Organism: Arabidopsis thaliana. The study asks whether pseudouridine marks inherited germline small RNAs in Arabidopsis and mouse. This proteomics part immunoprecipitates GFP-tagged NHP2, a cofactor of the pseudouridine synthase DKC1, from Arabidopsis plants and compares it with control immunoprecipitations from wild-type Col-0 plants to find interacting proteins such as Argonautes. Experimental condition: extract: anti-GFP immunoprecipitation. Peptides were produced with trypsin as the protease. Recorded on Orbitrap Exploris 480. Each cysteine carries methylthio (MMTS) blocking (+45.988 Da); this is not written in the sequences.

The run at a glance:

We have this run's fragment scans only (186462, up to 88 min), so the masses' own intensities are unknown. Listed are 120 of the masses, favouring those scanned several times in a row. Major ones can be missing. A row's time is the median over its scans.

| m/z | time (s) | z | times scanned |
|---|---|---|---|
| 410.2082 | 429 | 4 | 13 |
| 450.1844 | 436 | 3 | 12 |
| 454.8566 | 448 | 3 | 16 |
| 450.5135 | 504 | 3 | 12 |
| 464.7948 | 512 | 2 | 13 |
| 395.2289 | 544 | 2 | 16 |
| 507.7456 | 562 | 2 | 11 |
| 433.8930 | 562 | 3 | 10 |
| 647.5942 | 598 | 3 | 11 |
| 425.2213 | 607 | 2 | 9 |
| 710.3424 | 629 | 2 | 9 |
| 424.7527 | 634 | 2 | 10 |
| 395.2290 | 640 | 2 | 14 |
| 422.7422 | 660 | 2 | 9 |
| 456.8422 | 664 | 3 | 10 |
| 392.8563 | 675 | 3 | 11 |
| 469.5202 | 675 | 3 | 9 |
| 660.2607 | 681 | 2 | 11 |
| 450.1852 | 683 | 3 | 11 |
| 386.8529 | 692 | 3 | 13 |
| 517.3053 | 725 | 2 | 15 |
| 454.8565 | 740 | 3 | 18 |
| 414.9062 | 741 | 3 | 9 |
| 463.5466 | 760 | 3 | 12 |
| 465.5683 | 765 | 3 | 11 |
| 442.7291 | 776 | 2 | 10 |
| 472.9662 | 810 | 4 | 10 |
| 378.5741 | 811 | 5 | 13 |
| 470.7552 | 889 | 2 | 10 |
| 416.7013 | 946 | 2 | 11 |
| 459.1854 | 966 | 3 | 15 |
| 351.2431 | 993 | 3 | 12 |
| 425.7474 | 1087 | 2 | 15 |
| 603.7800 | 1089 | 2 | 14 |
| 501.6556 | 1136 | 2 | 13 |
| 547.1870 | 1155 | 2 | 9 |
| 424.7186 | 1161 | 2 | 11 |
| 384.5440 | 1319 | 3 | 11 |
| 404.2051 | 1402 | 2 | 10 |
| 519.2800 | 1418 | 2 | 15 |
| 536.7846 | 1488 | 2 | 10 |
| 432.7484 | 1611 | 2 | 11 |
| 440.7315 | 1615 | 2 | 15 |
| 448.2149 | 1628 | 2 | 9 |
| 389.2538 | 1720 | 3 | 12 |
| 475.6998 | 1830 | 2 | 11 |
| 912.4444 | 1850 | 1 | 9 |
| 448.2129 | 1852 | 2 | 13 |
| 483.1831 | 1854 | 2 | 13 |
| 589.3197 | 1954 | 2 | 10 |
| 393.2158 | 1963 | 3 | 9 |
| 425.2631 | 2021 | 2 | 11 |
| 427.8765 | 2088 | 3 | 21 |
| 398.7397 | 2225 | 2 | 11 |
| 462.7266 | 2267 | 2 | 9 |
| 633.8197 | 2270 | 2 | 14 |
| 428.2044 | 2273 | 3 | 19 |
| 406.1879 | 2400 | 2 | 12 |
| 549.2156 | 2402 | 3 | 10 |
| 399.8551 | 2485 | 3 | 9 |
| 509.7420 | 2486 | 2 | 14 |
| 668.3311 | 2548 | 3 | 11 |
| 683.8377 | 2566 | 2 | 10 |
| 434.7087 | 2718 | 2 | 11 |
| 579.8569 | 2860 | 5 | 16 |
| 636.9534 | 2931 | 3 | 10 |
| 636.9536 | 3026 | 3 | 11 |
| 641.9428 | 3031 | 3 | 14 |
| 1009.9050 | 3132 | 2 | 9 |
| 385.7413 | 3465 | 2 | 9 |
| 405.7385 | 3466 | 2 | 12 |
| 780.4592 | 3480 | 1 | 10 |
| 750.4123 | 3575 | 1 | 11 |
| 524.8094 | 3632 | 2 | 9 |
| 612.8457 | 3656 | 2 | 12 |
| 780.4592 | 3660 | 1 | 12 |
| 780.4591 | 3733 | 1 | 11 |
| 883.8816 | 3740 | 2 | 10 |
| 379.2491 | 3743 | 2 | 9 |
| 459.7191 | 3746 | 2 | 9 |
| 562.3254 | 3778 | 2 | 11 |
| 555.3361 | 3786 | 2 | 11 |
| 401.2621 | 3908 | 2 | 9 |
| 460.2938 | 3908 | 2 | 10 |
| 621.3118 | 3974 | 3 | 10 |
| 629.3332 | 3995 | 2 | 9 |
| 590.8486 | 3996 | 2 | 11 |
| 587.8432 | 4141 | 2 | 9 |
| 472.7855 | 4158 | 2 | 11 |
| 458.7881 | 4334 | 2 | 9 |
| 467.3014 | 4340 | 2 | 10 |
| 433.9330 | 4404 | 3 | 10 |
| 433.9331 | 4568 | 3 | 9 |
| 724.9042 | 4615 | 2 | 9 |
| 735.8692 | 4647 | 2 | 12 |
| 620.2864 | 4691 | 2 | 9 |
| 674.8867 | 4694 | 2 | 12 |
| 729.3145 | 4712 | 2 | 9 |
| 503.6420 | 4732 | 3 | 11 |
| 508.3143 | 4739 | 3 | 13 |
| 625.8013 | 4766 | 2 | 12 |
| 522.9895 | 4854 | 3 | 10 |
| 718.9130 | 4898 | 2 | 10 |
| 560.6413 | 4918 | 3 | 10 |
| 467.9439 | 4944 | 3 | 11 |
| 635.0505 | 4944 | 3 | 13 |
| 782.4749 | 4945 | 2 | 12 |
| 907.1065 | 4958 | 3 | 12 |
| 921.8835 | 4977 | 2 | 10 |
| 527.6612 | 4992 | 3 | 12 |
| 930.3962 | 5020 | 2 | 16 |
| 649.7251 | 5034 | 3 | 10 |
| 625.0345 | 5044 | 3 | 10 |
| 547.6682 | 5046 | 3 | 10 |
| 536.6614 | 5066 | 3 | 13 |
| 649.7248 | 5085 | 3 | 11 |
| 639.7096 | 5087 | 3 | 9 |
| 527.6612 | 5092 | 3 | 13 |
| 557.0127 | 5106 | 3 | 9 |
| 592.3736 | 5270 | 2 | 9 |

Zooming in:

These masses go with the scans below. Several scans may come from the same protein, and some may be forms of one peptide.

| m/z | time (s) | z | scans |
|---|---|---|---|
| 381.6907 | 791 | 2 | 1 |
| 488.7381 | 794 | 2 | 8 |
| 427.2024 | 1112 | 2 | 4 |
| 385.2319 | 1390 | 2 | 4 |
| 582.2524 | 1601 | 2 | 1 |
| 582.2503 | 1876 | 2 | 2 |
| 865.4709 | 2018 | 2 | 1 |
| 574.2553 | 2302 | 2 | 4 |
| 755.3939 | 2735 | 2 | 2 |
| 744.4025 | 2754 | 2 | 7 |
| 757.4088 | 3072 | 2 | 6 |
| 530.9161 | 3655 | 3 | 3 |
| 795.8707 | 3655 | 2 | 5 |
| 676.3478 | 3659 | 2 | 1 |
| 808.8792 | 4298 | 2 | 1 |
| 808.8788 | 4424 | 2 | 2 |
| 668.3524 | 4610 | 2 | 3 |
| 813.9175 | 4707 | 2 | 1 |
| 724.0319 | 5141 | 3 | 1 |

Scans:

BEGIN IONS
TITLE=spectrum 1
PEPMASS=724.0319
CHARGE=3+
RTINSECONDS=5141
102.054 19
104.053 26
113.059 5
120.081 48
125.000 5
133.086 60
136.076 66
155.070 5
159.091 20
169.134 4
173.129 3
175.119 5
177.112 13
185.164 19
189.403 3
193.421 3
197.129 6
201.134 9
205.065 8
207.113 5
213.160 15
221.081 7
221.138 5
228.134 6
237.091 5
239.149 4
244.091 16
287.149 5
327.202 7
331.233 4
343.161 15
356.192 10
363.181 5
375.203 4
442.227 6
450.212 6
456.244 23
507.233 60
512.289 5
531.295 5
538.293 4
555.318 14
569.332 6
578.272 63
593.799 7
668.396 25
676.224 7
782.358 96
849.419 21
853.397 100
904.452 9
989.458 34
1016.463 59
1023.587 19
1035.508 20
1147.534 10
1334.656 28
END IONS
Putative IDs:
  VLNEVLLQNMYAGFAGSMGR (0.99)
Protein: Lectin-like protein At3g16530 (At3g16530, Q9LK72)
Fragment annotation: 853.397 y9, 782.358 y8, 136.076 Imm-Y, 578.272 y6, 507.233 y5, 1016.463 y10, 120.081 Imm-F, 104.053 Imm-M, 668.396 b6, 456.244 b4, 185.164 a2, 102.054 Imm-E, 1023.587 b9, 244.091 int(NE), 343.161 int(NEV), 213.160 b2, 555.318 b5, 356.192 int(LQN), 327.202 b3, 450.212 y4, 228.134 int(LN), 175.119 y1, 363.181 y3

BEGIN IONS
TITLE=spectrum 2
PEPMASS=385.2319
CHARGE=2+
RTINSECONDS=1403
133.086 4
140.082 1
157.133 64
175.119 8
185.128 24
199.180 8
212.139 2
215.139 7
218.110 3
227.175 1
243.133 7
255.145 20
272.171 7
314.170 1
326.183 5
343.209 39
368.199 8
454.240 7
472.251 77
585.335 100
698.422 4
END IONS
Putative IDs:
  ALIEAPR (0.99)
Protein: Lectin-like protein At3g16530 (At3g16530, Q9LK72)
Fragment annotation: 585.335 y5, 472.251 y4, 157.133 a2, 343.209 y3, 185.128 b2, 255.145 y2-NH3, 175.119 y1, 199.180 int(LI-CO), 454.240 y4-H2O, 272.171 y2, 243.133 int(IE), 215.139 int(IE-CO), 326.183 y3-NH3, 698.422 y6, 227.175 int(LI), 314.170 int(IEA)

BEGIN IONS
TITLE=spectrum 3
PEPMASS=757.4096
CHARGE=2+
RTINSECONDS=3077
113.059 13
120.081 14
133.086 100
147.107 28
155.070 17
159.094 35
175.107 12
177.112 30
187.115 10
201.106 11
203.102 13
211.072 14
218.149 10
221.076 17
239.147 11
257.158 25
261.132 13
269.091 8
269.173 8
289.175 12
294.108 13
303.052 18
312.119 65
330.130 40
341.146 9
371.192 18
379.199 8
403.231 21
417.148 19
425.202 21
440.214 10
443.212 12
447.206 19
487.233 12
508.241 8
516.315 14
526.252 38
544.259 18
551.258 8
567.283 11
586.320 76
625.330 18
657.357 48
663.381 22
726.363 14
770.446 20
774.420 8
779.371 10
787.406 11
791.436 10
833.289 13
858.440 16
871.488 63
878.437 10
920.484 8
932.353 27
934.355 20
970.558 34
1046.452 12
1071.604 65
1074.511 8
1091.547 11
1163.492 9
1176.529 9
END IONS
Putative IDs:
  [Delta:H(2)C(2)]-DSTITVTLAPENVK (0.90)
Protein: Lectin-like protein At3g16530 (At3g16530, Q9LK72)
Fragment annotation: 586.320 y5, 312.119 b3-H2O, 1071.604 y10, 871.488 y8, 657.357 y6, 330.130 b3, 526.252 b5-H2O, 970.558 y9, 425.202 b4-H2O, 770.446 y7, 544.259 b5, 211.072 b2-H2O, 726.363 b7-H2O, 443.212 b4, 440.214 int(PENV), 341.146 int(PEN)

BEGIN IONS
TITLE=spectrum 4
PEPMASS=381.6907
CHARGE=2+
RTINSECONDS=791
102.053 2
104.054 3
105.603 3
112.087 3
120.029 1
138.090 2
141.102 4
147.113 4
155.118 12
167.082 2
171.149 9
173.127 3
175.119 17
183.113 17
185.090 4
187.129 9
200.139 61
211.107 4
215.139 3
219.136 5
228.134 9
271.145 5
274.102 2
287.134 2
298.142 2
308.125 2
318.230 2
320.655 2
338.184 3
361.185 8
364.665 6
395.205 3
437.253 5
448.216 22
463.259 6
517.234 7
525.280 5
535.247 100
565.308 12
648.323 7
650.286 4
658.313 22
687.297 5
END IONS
Putative IDs:
  NLSSGER (0.99)
Protein: Lectin-like protein At3g16530 (At3g16530, Q9LK72) (or a close relative)
Fragment annotation: 535.247 y5, 200.139 a2, 448.216 y4, 175.119 y1, 228.134 b2, 361.185 y3, 648.323 y6, 517.234 y5-H2O, 211.107 b2-NH3, 112.087 Imm-R-NH3, 298.142 b3-NH3, 274.102 int(SGE), 287.134 y2-NH3

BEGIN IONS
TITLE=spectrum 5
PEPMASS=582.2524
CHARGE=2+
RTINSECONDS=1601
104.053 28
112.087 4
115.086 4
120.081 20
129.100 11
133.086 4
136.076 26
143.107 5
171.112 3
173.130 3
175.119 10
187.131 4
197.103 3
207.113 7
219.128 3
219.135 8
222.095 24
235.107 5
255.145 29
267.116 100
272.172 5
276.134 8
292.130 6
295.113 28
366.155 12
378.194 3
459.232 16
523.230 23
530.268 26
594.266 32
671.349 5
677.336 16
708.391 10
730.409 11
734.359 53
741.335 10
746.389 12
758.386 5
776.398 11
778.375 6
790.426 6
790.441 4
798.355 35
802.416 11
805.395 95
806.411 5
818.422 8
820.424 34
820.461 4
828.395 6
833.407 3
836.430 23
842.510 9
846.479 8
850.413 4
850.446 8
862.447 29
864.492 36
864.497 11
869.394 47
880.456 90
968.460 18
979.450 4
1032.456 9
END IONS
Putative IDs:
  MYAGFAGSM[Oxidation]GR (0.99)
Protein: Lectin-like protein At3g16530 (At3g16530, Q9LK72) (or a close relative)
Fragment annotation: 267.116 a2, 805.395 y9-CH4SO, 734.359 y8-CH4SO, 869.394 y9, 798.355 y8, 594.266 y6, 104.053 Imm-M, 295.113 b2, 530.268 y6-CH4SO, 136.076 Imm-Y, 523.230 y5, 120.081 Imm-F, 968.460 y10-CH4SO, 677.336 y7-CH4SO, 459.232 y5-CH4SO, 741.335 y7, 175.119 y1, 1032.456 y10, 276.134 int(AGF), 292.130 int(YAG), 112.087 Imm-R-NH3

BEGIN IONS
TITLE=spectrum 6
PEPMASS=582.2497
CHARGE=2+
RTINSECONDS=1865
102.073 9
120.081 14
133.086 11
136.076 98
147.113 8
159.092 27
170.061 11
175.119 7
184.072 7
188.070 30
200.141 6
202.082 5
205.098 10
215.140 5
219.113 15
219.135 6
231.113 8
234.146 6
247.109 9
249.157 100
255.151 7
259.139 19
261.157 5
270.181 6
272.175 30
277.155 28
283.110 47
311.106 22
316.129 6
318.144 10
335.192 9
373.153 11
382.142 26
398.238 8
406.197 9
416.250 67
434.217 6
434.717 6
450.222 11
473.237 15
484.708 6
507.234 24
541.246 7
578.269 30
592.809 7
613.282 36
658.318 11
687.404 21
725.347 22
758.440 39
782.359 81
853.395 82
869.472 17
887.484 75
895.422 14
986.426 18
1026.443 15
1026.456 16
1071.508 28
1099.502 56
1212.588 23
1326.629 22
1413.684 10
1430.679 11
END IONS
Compared with scan 1, this peptide measures about 1006.59 Da lighter. Shared peaks include that scan's y1, y5, y6, y8 and y9.
Putative IDs:
  M[Oxidation]YAGFAGSMGR (0.99)
Protein: Lectin-like protein At3g16530 (At3g16530, Q9LK72) (or a close relative)
Fragment annotation: 136.076 Imm-Y, 853.395 y9, 782.359 y8, 283.110 a2, 578.269 y6, 382.142 b3, 507.234 y5, 725.347 y7, 311.106 b2, 120.081 Imm-F, 318.144 b3-CH4SO, 247.109 b2-CH4SO, 175.119 y1

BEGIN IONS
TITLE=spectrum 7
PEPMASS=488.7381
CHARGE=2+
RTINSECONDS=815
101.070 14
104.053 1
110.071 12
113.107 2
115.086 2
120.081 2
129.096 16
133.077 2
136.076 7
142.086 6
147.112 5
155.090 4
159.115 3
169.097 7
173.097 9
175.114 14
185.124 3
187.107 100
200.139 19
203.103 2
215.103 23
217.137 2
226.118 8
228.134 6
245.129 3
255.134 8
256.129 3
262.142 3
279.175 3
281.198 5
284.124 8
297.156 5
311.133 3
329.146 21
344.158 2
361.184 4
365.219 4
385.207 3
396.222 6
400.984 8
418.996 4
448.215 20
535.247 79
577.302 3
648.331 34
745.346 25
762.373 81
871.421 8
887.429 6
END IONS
Relative to scan 4, the neutral mass is about 214.09 Da heavier. Recurring here: that scan's y3, y4, y5 and y6.
Putative IDs:
  DVNLSSGER (0.99)
Protein: Lectin-like protein At3g16530 (At3g16530, Q9LK72) (or a close relative)
Fragment annotation: 187.107 a2, 762.373 y7, 535.247 y5, 648.331 y6, 745.346 y7-NH3, 215.103 b2, 329.146 b3, 448.215 y4, 200.139 int(NL-CO), 228.134 int(NL), 361.184 y3, 311.133 b3-H2O, 344.158 y3-NH3

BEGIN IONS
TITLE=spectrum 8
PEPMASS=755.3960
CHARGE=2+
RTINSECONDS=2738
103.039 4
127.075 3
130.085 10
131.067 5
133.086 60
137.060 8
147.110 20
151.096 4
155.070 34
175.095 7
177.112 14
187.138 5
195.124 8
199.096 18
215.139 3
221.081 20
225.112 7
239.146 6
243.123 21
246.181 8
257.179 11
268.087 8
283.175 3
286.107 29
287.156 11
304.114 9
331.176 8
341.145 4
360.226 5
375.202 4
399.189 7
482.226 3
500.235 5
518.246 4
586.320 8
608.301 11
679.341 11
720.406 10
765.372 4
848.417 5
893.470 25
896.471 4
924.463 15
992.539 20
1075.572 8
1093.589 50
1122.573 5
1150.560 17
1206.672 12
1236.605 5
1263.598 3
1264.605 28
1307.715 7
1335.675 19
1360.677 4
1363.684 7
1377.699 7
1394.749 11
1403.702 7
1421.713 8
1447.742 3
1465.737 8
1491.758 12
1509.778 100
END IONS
Putative IDs:
  DSTITVTLAPENVK with a sodium ion in place of a proton (+21.982 Da) (unlocalised) (0.90)
Protein: Lectin-like protein At3g16530 (At3g16530, Q9LK72)
Fragment annotation: 1509.778 parent, 1093.589 y10, 286.107 b3-H2O, 1264.605 b12, 893.470 y8, 147.110 y1, 992.539 y9, 1335.675 a13, 1150.560 b11, 1206.672 y11, 679.341 y6, 608.301 y5, 1394.749 y13, 130.085 y1-NH3, 304.114 b3, 1075.572 y10-H2O, 246.181 y2, 1307.715 y12, 1363.684 b13, 399.189 b4-H2O, 360.226 y3, 500.235 b5-H2O, 1236.605 a12, 1122.573 a11, 518.246 b5

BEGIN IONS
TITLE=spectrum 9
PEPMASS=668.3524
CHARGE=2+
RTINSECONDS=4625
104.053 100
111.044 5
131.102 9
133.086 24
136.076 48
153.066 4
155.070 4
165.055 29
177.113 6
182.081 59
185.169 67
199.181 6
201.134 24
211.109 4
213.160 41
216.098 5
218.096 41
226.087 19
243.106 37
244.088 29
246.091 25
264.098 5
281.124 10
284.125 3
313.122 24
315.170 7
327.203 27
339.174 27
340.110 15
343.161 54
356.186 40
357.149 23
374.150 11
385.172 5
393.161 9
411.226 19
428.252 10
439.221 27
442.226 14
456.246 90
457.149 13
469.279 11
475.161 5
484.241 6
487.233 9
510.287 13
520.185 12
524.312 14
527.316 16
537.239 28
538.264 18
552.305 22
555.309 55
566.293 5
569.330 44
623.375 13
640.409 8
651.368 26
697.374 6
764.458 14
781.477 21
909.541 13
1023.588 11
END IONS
Against scan 1, the neutral mass is about 834.38 Da lighter. Shared peaks include that scan's b2, b3, b4, b5 and b9. Shifted by that mass: scan 1's y10 to 182.081 (y1 here).
Putative IDs:
  VLNEVLLQNMY (0.99)
Protein: Lectin-like protein At3g16530 (At3g16530, Q9LK72)
Fragment annotation: 104.053 Imm-M, 456.246 b4, 182.081 y1, 555.309 b5, 343.161 int(NEV), 136.076 Imm-Y, 213.160 b2, 218.096 int(NM-CO), 439.221 b4-NH3, 327.203 b3, 651.368 b6-NH3, 246.091 int(NM), 313.122 y2, 781.477 b7, 527.316 a5, 764.458 b7-NH3, 909.541 b8, 1023.588 b9, 374.150 int(QNM), 469.279 int(LLQN), 428.252 a4, 487.233 int(LQNM)

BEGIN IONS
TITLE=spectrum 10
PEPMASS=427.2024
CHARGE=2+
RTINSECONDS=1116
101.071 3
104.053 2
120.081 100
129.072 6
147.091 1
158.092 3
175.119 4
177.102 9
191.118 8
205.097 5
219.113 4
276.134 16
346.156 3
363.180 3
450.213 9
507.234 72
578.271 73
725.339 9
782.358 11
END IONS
Compared with scan 1, the neutral mass is about 1316.68 Da lighter. The peaks in common include that scan's y1, y3, y4, y5, y6 and y8.
Putative IDs:
  AGFAGSMGR (0.99)
Protein: Lectin-like protein At3g16530 (At3g16530, Q9LK72) (or a close relative)
Fragment annotation: 120.081 Imm-F, 578.271 y6, 507.234 y5, 276.134 b3, 782.358 y8, 450.213 y4, 725.339 y7, 177.102 int(GF-CO), 191.118 int(FA-CO), 205.097 int(GF), 175.119 y1, 219.113 int(FA), 363.180 y3, 346.156 y3-NH3, 101.071 a2, 158.092 y1-NH3, 104.053 Imm-M

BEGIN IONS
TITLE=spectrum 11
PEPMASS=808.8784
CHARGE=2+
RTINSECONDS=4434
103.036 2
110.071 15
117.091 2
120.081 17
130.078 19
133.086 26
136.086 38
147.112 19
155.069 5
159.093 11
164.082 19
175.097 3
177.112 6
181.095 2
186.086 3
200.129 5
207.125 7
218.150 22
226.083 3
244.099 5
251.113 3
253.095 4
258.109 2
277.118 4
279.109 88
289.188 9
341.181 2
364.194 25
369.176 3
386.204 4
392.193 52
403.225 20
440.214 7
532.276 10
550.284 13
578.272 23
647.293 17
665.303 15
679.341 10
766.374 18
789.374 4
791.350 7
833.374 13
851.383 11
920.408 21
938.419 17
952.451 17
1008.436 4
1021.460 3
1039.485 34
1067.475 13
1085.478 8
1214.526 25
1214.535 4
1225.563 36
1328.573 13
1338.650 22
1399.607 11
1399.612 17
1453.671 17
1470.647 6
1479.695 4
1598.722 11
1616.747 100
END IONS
Putative IDs:
  [Delta:H(2)C(2)]-HDIWSWSFENAAK (0.85)
  something unlisted (0.15)
Protein: Lectin-like protein At3g16530 (At3g16530, Q9LK72)
Fragment annotation: 1616.747 parent, 279.109 b2, 392.193 b3, 136.086 a1, 1225.563 y10, 1039.485 y9, 1214.526 b9, 364.194 a3, 578.272 b4, 218.150 y2, 1338.650 y11, 920.408 b7-H2O, 164.082 b1, 147.112 y1, 766.374 y7, 120.081 Imm-F, 647.293 b5-H2O, 938.419 b7, 1453.671 y12, 952.451 y8, 110.071 Imm-H, 665.303 b5, 833.374 b6-H2O, 1328.573 b10, 1067.475 b8-H2O, 159.093 Imm-W, 851.383 b6, 1399.607 b11, 679.341 y6, 532.276 y5, 289.188 y3, 1085.478 b8, 1470.647 b12, 386.204 y4-NH3, 277.118 int(FE), 186.086 int(NA), 251.113 a2

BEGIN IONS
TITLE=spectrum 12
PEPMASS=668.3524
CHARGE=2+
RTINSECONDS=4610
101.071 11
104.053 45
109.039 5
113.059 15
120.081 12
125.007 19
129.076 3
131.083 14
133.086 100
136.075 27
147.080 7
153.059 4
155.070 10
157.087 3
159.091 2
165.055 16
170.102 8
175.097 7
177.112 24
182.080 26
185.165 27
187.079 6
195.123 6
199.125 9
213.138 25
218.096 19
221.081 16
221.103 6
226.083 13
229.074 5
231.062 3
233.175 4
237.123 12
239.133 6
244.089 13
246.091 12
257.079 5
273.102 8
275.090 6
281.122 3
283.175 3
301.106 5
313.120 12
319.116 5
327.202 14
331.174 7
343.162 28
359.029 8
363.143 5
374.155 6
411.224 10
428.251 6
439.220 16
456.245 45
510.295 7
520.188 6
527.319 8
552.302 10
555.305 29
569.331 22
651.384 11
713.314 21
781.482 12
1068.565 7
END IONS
The same precursor as scan 9 and at about the same time. Recurring here: that scan's b3, b4, b5, b7, y1 and y2.
Putative IDs:
  VLNEVLLQNMY (0.99)
Protein: Lectin-like protein At3g16530 (At3g16530, Q9LK72)
Fragment annotation: 104.053 Imm-M, 456.245 b4, 555.305 b5, 343.162 int(NEV), 185.165 a2, 136.075 Imm-Y, 182.080 y1, 439.220 b4-NH3, 327.202 b3, 781.482 b7, 313.120 y2, 101.071 Imm-Q, 527.319 a5, 428.251 a4

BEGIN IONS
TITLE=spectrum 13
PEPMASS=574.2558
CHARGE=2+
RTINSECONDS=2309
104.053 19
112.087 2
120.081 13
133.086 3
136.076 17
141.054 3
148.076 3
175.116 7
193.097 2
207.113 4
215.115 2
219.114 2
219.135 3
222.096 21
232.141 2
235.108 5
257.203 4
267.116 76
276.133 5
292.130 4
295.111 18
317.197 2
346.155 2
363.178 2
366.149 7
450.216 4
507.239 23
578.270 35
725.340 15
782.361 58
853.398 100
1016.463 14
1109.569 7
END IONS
Relative to scan 6, this peptide measures about 15.99 Da lighter. Shared peaks include that scan's y1, y5, y6, y7, y8 and y9. Moved by the same mass: that scan's b2 to 295.111, b3 to 366.149.
Putative IDs:
  MYAGFAGSMGR (0.99)
Protein: Lectin-like protein At3g16530 (At3g16530, Q9LK72) (or a close relative)
Fragment annotation: 853.398 y9, 267.116 a2, 782.361 y8, 578.270 y6, 507.239 y5, 104.053 Imm-M, 295.111 b2, 136.076 Imm-Y, 725.340 y7, 1016.463 y10, 120.081 Imm-F, 175.116 y1, 366.149 b3, 235.108 int(YA), 276.133 int(AGF), 207.113 int(YA-CO), 450.216 y4, 292.130 int(YAG), 215.115 y2-NH3, 363.178 y3, 232.141 y2, 346.155 y3-NH3, 219.114 int(FA), 112.087 Imm-R-NH3

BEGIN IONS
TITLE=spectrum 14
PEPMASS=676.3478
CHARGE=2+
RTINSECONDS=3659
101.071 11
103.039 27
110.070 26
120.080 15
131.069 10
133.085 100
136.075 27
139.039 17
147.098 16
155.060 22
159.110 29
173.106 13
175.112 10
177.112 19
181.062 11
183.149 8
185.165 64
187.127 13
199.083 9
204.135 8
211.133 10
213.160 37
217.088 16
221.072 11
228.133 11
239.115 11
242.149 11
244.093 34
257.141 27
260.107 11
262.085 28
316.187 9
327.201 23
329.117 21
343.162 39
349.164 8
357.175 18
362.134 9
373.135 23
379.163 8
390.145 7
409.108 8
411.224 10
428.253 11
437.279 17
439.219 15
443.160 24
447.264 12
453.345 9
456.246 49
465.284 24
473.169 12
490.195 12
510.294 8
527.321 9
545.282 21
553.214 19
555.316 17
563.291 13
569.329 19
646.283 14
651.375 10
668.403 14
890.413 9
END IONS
Compared with scan 9, the neutral mass is about 15.99 Da heavier. The peaks in common include scan 9's b2, b3, b4 and b5. Moved by the same mass: that scan's y2 to 329.117.
Putative IDs:
  VLNEVLLQNM[Oxidation]Y (0.99)
Protein: Lectin-like protein At3g16530 (At3g16530, Q9LK72)
Fragment annotation: 185.165 a2, 456.246 b4, 343.162 int(NEV), 213.160 b2, 136.075 Imm-Y, 443.160 y3, 327.201 b3, 329.117 y2, 357.175 int(LNE), 555.316 b5, 439.219 b4-NH3, 668.403 b6, 428.253 a4, 101.071 Imm-Q, 651.375 b6-NH3, 527.321 a5, 379.163 y3-CH4SO, 390.145 int(QNM[Oxidation])

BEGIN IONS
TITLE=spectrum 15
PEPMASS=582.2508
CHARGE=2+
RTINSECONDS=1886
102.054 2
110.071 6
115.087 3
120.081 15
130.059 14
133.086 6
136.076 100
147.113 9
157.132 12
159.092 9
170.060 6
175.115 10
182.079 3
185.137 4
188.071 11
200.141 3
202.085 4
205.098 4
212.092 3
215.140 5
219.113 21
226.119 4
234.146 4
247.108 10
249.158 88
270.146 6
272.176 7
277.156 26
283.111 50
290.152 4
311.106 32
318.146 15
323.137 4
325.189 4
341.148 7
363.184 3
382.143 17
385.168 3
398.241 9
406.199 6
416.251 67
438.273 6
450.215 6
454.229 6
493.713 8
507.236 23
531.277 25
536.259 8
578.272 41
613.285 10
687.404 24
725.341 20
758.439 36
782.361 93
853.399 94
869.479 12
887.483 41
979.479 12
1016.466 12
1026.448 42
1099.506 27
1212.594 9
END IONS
Same precursor as scan 6 and at about the same time. Shared peaks include that scan's b2, b3, y5, y6, y7, y8 and y9.
Putative IDs:
  M[Oxidation]YAGFAGSMGR (0.99)
Protein: Lectin-like protein At3g16530 (At3g16530, Q9LK72) (or a close relative)
Fragment annotation: 136.076 Imm-Y, 853.399 y9, 782.361 y8, 283.111 a2, 578.272 y6, 311.106 b2, 507.236 y5, 219.113 int(FA), 725.341 y7, 382.143 b3, 318.146 b3-CH4SO, 120.081 Imm-F, 1016.466 y10, 247.108 b2-CH4SO, 450.215 y4, 205.098 int(GF), 363.184 y3

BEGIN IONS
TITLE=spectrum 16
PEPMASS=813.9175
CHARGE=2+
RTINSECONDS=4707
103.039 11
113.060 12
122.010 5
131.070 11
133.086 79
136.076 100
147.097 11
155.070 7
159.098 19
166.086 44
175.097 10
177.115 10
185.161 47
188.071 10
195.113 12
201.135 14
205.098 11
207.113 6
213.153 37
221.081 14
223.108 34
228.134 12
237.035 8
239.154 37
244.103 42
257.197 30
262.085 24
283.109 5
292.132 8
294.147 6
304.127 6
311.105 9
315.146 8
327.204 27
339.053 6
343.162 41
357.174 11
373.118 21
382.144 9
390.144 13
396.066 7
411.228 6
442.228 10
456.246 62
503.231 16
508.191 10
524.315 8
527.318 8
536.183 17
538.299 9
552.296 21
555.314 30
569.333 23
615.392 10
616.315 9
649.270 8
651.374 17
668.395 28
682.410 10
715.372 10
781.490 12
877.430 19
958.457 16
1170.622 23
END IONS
Relative to scan 14, this peptide measures about 275.14 Da heavier. Recurring here: that scan's b3, b4, b5 and b6.
Putative IDs:
  VLNEVLLQNM[Oxidation]YAGF (0.99)
Protein: Lectin-like protein At3g16530 (At3g16530, Q9LK72)
Fragment annotation: 136.076 Imm-Y, 456.246 b4, 166.086 y1, 343.162 int(NEV), 223.108 y2, 555.314 b5, 668.395 b6, 327.204 b3, 1170.622 b10, 651.374 b6-NH3, 503.231 int(LQNM[Oxidation]), 390.144 int(QNM[Oxidation]), 781.490 b7, 205.098 y2-H2O, 382.144 int(M[Oxidation]YA), 527.318 a5, 292.132 int(YAG), 294.147 y3

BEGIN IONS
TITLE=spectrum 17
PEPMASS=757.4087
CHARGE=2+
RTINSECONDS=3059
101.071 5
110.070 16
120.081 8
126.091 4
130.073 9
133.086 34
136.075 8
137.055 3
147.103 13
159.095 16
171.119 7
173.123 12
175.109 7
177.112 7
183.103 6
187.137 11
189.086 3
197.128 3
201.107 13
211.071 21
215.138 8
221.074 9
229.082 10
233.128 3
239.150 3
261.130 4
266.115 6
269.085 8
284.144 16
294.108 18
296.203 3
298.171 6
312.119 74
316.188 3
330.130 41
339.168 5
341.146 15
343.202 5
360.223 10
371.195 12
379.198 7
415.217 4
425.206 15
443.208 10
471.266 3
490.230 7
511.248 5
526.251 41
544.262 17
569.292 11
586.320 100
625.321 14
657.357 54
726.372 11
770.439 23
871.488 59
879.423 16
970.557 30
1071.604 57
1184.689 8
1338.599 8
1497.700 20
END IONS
The same precursor as scan 3 and at about the same time. Recurring here: scan 3's b3, b5, y5, y6, y7, y8, y9 and y10.
Putative IDs:
  [Delta:H(2)C(2)]-DSTITVTLAPENVK (0.90)
Protein: Lectin-like protein At3g16530 (At3g16530, Q9LK72)
Fragment annotation: 586.320 y5, 312.119 b3-H2O, 871.488 y8, 1071.604 y10, 657.357 y6, 330.130 b3, 526.251 b5-H2O, 970.557 y9, 770.439 y7, 211.071 b2-H2O, 544.262 b5, 341.146 int(PEN), 425.206 b4-H2O, 625.321 b6-H2O, 569.292 y5-NH3, 726.372 b7-H2O, 229.082 b2, 360.223 y3, 215.138 int(TI), 1184.689 y11, 197.128 int(TI-H2O), 316.188 int(TIT), 189.086 int(ST)

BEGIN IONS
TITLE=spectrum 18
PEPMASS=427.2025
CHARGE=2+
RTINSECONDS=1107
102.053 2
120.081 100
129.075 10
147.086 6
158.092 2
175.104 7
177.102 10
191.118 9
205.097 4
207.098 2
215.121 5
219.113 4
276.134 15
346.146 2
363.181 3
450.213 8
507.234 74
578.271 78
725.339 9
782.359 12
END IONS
The same precursor as scan 10 and at about the same time. Recurring here: scan 10's b3, y3, y4, y5, y6, y7 and y8.
Putative IDs:
  AGFAGSMGR (0.99)
Protein: Lectin-like protein At3g16530 (At3g16530, Q9LK72) (or a close relative)
Fragment annotation: 120.081 Imm-F, 578.271 y6, 507.234 y5, 276.134 b3, 782.359 y8, 177.102 int(GF-CO), 191.118 int(FA-CO), 725.339 y7, 450.213 y4, 219.113 int(FA), 205.097 int(GF), 363.181 y3, 158.092 y1-NH3

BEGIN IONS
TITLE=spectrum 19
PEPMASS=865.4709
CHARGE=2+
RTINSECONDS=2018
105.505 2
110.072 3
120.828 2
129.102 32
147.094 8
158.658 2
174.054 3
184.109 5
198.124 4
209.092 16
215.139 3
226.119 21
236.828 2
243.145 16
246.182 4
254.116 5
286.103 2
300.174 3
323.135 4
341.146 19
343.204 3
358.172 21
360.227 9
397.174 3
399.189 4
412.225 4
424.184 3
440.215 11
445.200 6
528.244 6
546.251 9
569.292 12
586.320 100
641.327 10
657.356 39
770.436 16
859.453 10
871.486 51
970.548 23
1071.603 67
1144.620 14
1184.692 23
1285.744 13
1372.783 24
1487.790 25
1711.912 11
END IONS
Compared with scan 3, this peptide measures about 216.12 Da heavier. Shared peaks include that scan's y5, y6, y7, y8, y9 and y10. Moved by the same mass: scan 3's b3 to 546.251 (b5 here).
Putative IDs:
  NKDSTITVTLAPENVK (0.99)
Protein: Lectin-like protein At3g16530 (At3g16530, Q9LK72)
Fragment annotation: 586.320 y5, 1071.603 y10, 871.486 y8, 657.356 y6, 129.102 y1-H2O, 1487.790 y14, 1372.783 y13, 970.548 y9, 1184.692 y11, 226.119 b2-NH3, 358.172 b3, 341.146 b3-NH3, 243.145 b2, 770.436 y7, 1144.620 b11, 1285.744 y12, 569.292 y5-NH3, 440.215 int(PENV), 859.453 b8, 641.327 b6-H2O, 360.227 y3, 546.251 b5, 528.244 b5-H2O, 445.200 b4, 246.182 y2, 215.139 int(TI)

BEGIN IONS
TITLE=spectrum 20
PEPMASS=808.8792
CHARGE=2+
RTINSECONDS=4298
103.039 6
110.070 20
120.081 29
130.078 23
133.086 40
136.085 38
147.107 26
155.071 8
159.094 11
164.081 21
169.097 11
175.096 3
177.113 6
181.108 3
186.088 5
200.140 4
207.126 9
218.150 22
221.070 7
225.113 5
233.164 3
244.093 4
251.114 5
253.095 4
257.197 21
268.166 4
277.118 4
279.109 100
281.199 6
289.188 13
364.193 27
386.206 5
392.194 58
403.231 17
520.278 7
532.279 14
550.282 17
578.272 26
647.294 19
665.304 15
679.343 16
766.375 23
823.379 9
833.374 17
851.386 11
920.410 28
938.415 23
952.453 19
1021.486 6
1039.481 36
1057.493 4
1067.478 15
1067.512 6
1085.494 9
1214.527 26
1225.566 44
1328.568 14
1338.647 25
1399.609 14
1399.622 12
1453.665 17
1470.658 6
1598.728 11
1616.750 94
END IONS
Same precursor as scan 11, but 2 min earlier. Shared peaks include that scan's y5, y6, y7, y8, y9, y10, y11 and y12.
Putative IDs:
  [Delta:H(2)C(2)]-HDIWSWSFENAAK (0.85)
  something unlisted (0.15)
Protein: Lectin-like protein At3g16530 (At3g16530, Q9LK72)
Fragment annotation: 279.109 b2, 1616.750 parent, 392.194 b3, 1225.566 y10, 136.085 a1, 1039.481 y9, 120.081 Imm-F, 920.410 b7-H2O, 1214.527 b9, 578.272 b4, 1338.647 y11, 766.375 y7, 938.415 b7, 218.150 y2, 164.081 b1, 110.070 Imm-H, 647.294 b5-H2O, 952.453 y8, 1453.665 y12, 833.374 b6-H2O, 550.282 a4, 403.231 y4, 679.343 y6, 1067.478 b8-H2O, 665.304 b5, 1328.568 b10, 1399.609 b11, 532.279 y5, 289.188 y3, 159.094 Imm-W, 851.386 b6, 1085.494 b8, 1470.658 b12, 1021.486 y9-H2O, 386.206 y4-NH3, 251.114 a2, 186.088 int(NA), 277.118 int(FE), 200.140 y2-H2O, 1057.493 a8, 244.093 int(EN)

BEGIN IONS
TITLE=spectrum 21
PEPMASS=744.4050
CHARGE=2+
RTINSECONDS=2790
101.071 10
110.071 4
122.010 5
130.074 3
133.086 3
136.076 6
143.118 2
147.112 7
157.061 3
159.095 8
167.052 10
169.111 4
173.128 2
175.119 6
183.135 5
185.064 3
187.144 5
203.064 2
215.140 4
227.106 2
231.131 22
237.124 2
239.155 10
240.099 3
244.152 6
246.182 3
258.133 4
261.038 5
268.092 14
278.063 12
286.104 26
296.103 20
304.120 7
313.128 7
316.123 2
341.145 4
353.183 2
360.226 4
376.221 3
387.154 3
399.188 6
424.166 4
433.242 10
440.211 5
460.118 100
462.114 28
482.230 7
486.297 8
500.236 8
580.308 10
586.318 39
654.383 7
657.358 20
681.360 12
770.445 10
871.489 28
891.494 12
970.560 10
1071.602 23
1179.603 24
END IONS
Relative to scan 8, this peptide measures about 21.98 Da lighter. Shared peaks include scan 8's y1, y2 and y3. Moved by the same mass: that scan's y5 to 586.318, y6 to 657.358, y8 to 871.489, y9 to 970.560, y10 to 1071.602.
Putative IDs:
  DSTITVTLAPENVK (0.90)
Protein: Lectin-like protein At3g16530 (At3g16530, Q9LK72)
Fragment annotation: 586.318 y5, 871.489 y8, 286.104 b3-H2O, 1071.602 y10, 657.358 y6, 770.445 y7, 970.560 y9, 500.236 b5-H2O, 147.112 y1, 399.188 b4-H2O, 440.211 int(PENV), 341.145 int(PEN), 360.226 y3, 246.182 y2, 203.064 b2

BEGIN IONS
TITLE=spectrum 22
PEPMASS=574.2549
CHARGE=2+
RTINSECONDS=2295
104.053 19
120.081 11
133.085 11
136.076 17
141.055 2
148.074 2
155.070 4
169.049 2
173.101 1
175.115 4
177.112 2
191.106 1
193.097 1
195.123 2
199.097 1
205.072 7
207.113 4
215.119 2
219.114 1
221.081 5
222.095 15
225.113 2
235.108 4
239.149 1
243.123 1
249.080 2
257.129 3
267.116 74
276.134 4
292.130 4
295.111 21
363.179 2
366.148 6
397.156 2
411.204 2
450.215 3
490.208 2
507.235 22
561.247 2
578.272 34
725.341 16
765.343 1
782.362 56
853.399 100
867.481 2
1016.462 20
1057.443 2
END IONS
Same precursor as scan 13 and at about the same time. Shared peaks include scan 13's y3, y4, y5, y6, y7, y8, y9 and y10.
Putative IDs:
  MYAGFAGSMGR (0.99)
Protein: Lectin-like protein At3g16530 (At3g16530, Q9LK72) (or a close relative)
Fragment annotation: 853.399 y9, 267.116 a2, 782.362 y8, 578.272 y6, 507.235 y5, 295.111 b2, 1016.462 y10, 104.053 Imm-M, 136.076 Imm-Y, 725.341 y7, 120.081 Imm-F, 366.148 b3, 292.130 int(YAG), 276.134 int(AGF), 207.113 int(YA-CO), 235.108 int(YA), 450.215 y4, 363.179 y3, 561.247 y6-NH3, 490.208 y5-NH3, 219.114 int(FA), 765.343 y8-NH3

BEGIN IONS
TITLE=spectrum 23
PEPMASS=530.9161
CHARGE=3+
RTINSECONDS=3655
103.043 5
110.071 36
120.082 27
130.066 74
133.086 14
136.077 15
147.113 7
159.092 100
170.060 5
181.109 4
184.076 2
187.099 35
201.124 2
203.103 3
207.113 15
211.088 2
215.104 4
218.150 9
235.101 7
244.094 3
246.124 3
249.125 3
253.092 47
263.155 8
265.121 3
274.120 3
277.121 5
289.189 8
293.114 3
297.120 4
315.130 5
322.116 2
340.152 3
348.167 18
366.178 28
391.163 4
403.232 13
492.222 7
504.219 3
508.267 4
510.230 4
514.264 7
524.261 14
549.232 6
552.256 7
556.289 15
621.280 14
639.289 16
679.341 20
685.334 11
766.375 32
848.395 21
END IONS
Relative to scan 11, this peptide measures about 26.02 Da lighter. Shared peaks include that scan's y1, y2, y3, y6 and y7. Moved by the same mass: scan 11's b2 to 253.092, b3 to 366.178, b4 to 552.256, b5 to 639.289.
Putative IDs:
  HDIWSWSFENAAK (0.99)
Protein: Lectin-like protein At3g16530 (At3g16530, Q9LK72)
Fragment annotation: 159.092 Imm-W, 253.092 b2, 110.071 Imm-H, 766.375 y7, 366.178 b3, 120.082 Imm-F, 679.341 y6, 348.167 b3-H2O, 639.289 b5, 621.280 b5-H2O, 524.261 a4, 403.232 y4, 218.150 y2, 289.189 y3, 147.113 y1, 514.264 y5-H2O, 552.256 b4, 315.130 int(ENA), 277.121 int(FE), 391.163 int(FEN), 297.120 int(ENA-H2O), 246.124 int(WS-CO), 274.120 int(WS), 244.094 int(EN), 249.125 int(FE-CO), 201.124 y2-NH3

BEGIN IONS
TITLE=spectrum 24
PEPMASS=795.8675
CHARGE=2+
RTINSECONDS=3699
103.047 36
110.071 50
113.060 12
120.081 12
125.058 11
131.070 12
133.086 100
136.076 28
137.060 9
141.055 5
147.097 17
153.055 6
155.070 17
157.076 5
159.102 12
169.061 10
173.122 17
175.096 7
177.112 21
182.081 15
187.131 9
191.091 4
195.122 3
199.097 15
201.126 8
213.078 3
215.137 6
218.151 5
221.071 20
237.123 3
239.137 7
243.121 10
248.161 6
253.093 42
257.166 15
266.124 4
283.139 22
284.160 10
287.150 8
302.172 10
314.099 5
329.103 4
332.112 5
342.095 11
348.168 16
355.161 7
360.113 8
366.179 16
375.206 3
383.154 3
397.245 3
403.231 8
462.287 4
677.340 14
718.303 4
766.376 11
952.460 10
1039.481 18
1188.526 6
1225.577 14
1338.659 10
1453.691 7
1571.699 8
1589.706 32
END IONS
The same neutral mass as scan 23, in a different charge state. Recurring here: scan 23's b2, b3, y2, y4 and y7.
Putative IDs:
  HDIWSWSFENAAK (0.99)
Protein: Lectin-like protein At3g16530 (At3g16530, Q9LK72)
Fragment annotation: 110.071 Imm-H, 253.093 b2, 1039.481 y9, 348.168 b3-H2O, 366.179 b3, 1225.577 y10, 120.081 Imm-F, 766.376 y7, 1338.659 y11, 952.460 y8, 201.126 y2-NH3, 403.231 y4, 1453.691 y12, 1188.526 b9, 218.151 y2

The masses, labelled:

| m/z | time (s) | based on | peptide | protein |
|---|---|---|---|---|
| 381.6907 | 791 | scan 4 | NLSSGER | At3g16530 (or a close relative) |
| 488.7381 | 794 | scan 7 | DVNLSSGER | At3g16530 (or a close relative) |
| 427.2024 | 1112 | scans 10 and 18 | AGFAGSMGR | At3g16530 (or a close relative) |
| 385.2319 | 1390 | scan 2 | ALIEAPR | At3g16530 |
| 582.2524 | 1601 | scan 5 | MYAGFAGSM[Oxidation]GR | At3g16530 (or a close relative) |
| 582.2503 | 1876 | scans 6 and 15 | M[Oxidation]YAGFAGSMGR | At3g16530 (or a close relative) |
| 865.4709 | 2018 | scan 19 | NKDSTITVTLAPENVK | At3g16530 |
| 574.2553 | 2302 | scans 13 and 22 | MYAGFAGSMGR | At3g16530 (or a close relative) |
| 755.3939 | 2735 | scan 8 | DSTITVTLAPENVK with a sodium ion in place of a proton (+21.982 Da) (unlocalised) | At3g16530 |
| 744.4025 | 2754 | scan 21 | DSTITVTLAPENVK | At3g16530 |
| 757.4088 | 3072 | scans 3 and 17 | [Delta:H(2)C(2)]-DSTITVTLAPENVK | At3g16530 |
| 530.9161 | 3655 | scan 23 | HDIWSWSFENAAK | At3g16530 |
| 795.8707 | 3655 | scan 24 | HDIWSWSFENAAK | At3g16530 |
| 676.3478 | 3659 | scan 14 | VLNEVLLQNM[Oxidation]Y | At3g16530 |
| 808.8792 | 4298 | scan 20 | [Delta:H(2)C(2)]-HDIWSWSFENAAK | At3g16530 |
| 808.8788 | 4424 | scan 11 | [Delta:H(2)C(2)]-HDIWSWSFENAAK | At3g16530 |
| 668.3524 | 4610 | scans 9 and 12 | VLNEVLLQNMY | At3g16530 |
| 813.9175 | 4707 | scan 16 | VLNEVLLQNM[Oxidation]YAGF | At3g16530 |
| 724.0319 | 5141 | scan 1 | VLNEVLLQNMYAGFAGSMGR | At3g16530 |

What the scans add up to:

- Scans 1, 2, 3, 4, 5, 6, 7, 8, 9, 10, 11, 12, 13, 14, 15, 16, 17, 18, 19, 20, 21, 22, 23 and 24: 11 peptides of Lectin-like protein At3g16530 (At3g16530, Q9LK72). These scans cover residues 194-202, 211-226, 231-257 and 262-274 of its 276 residues. 4 of the peptides could also come from a close relative.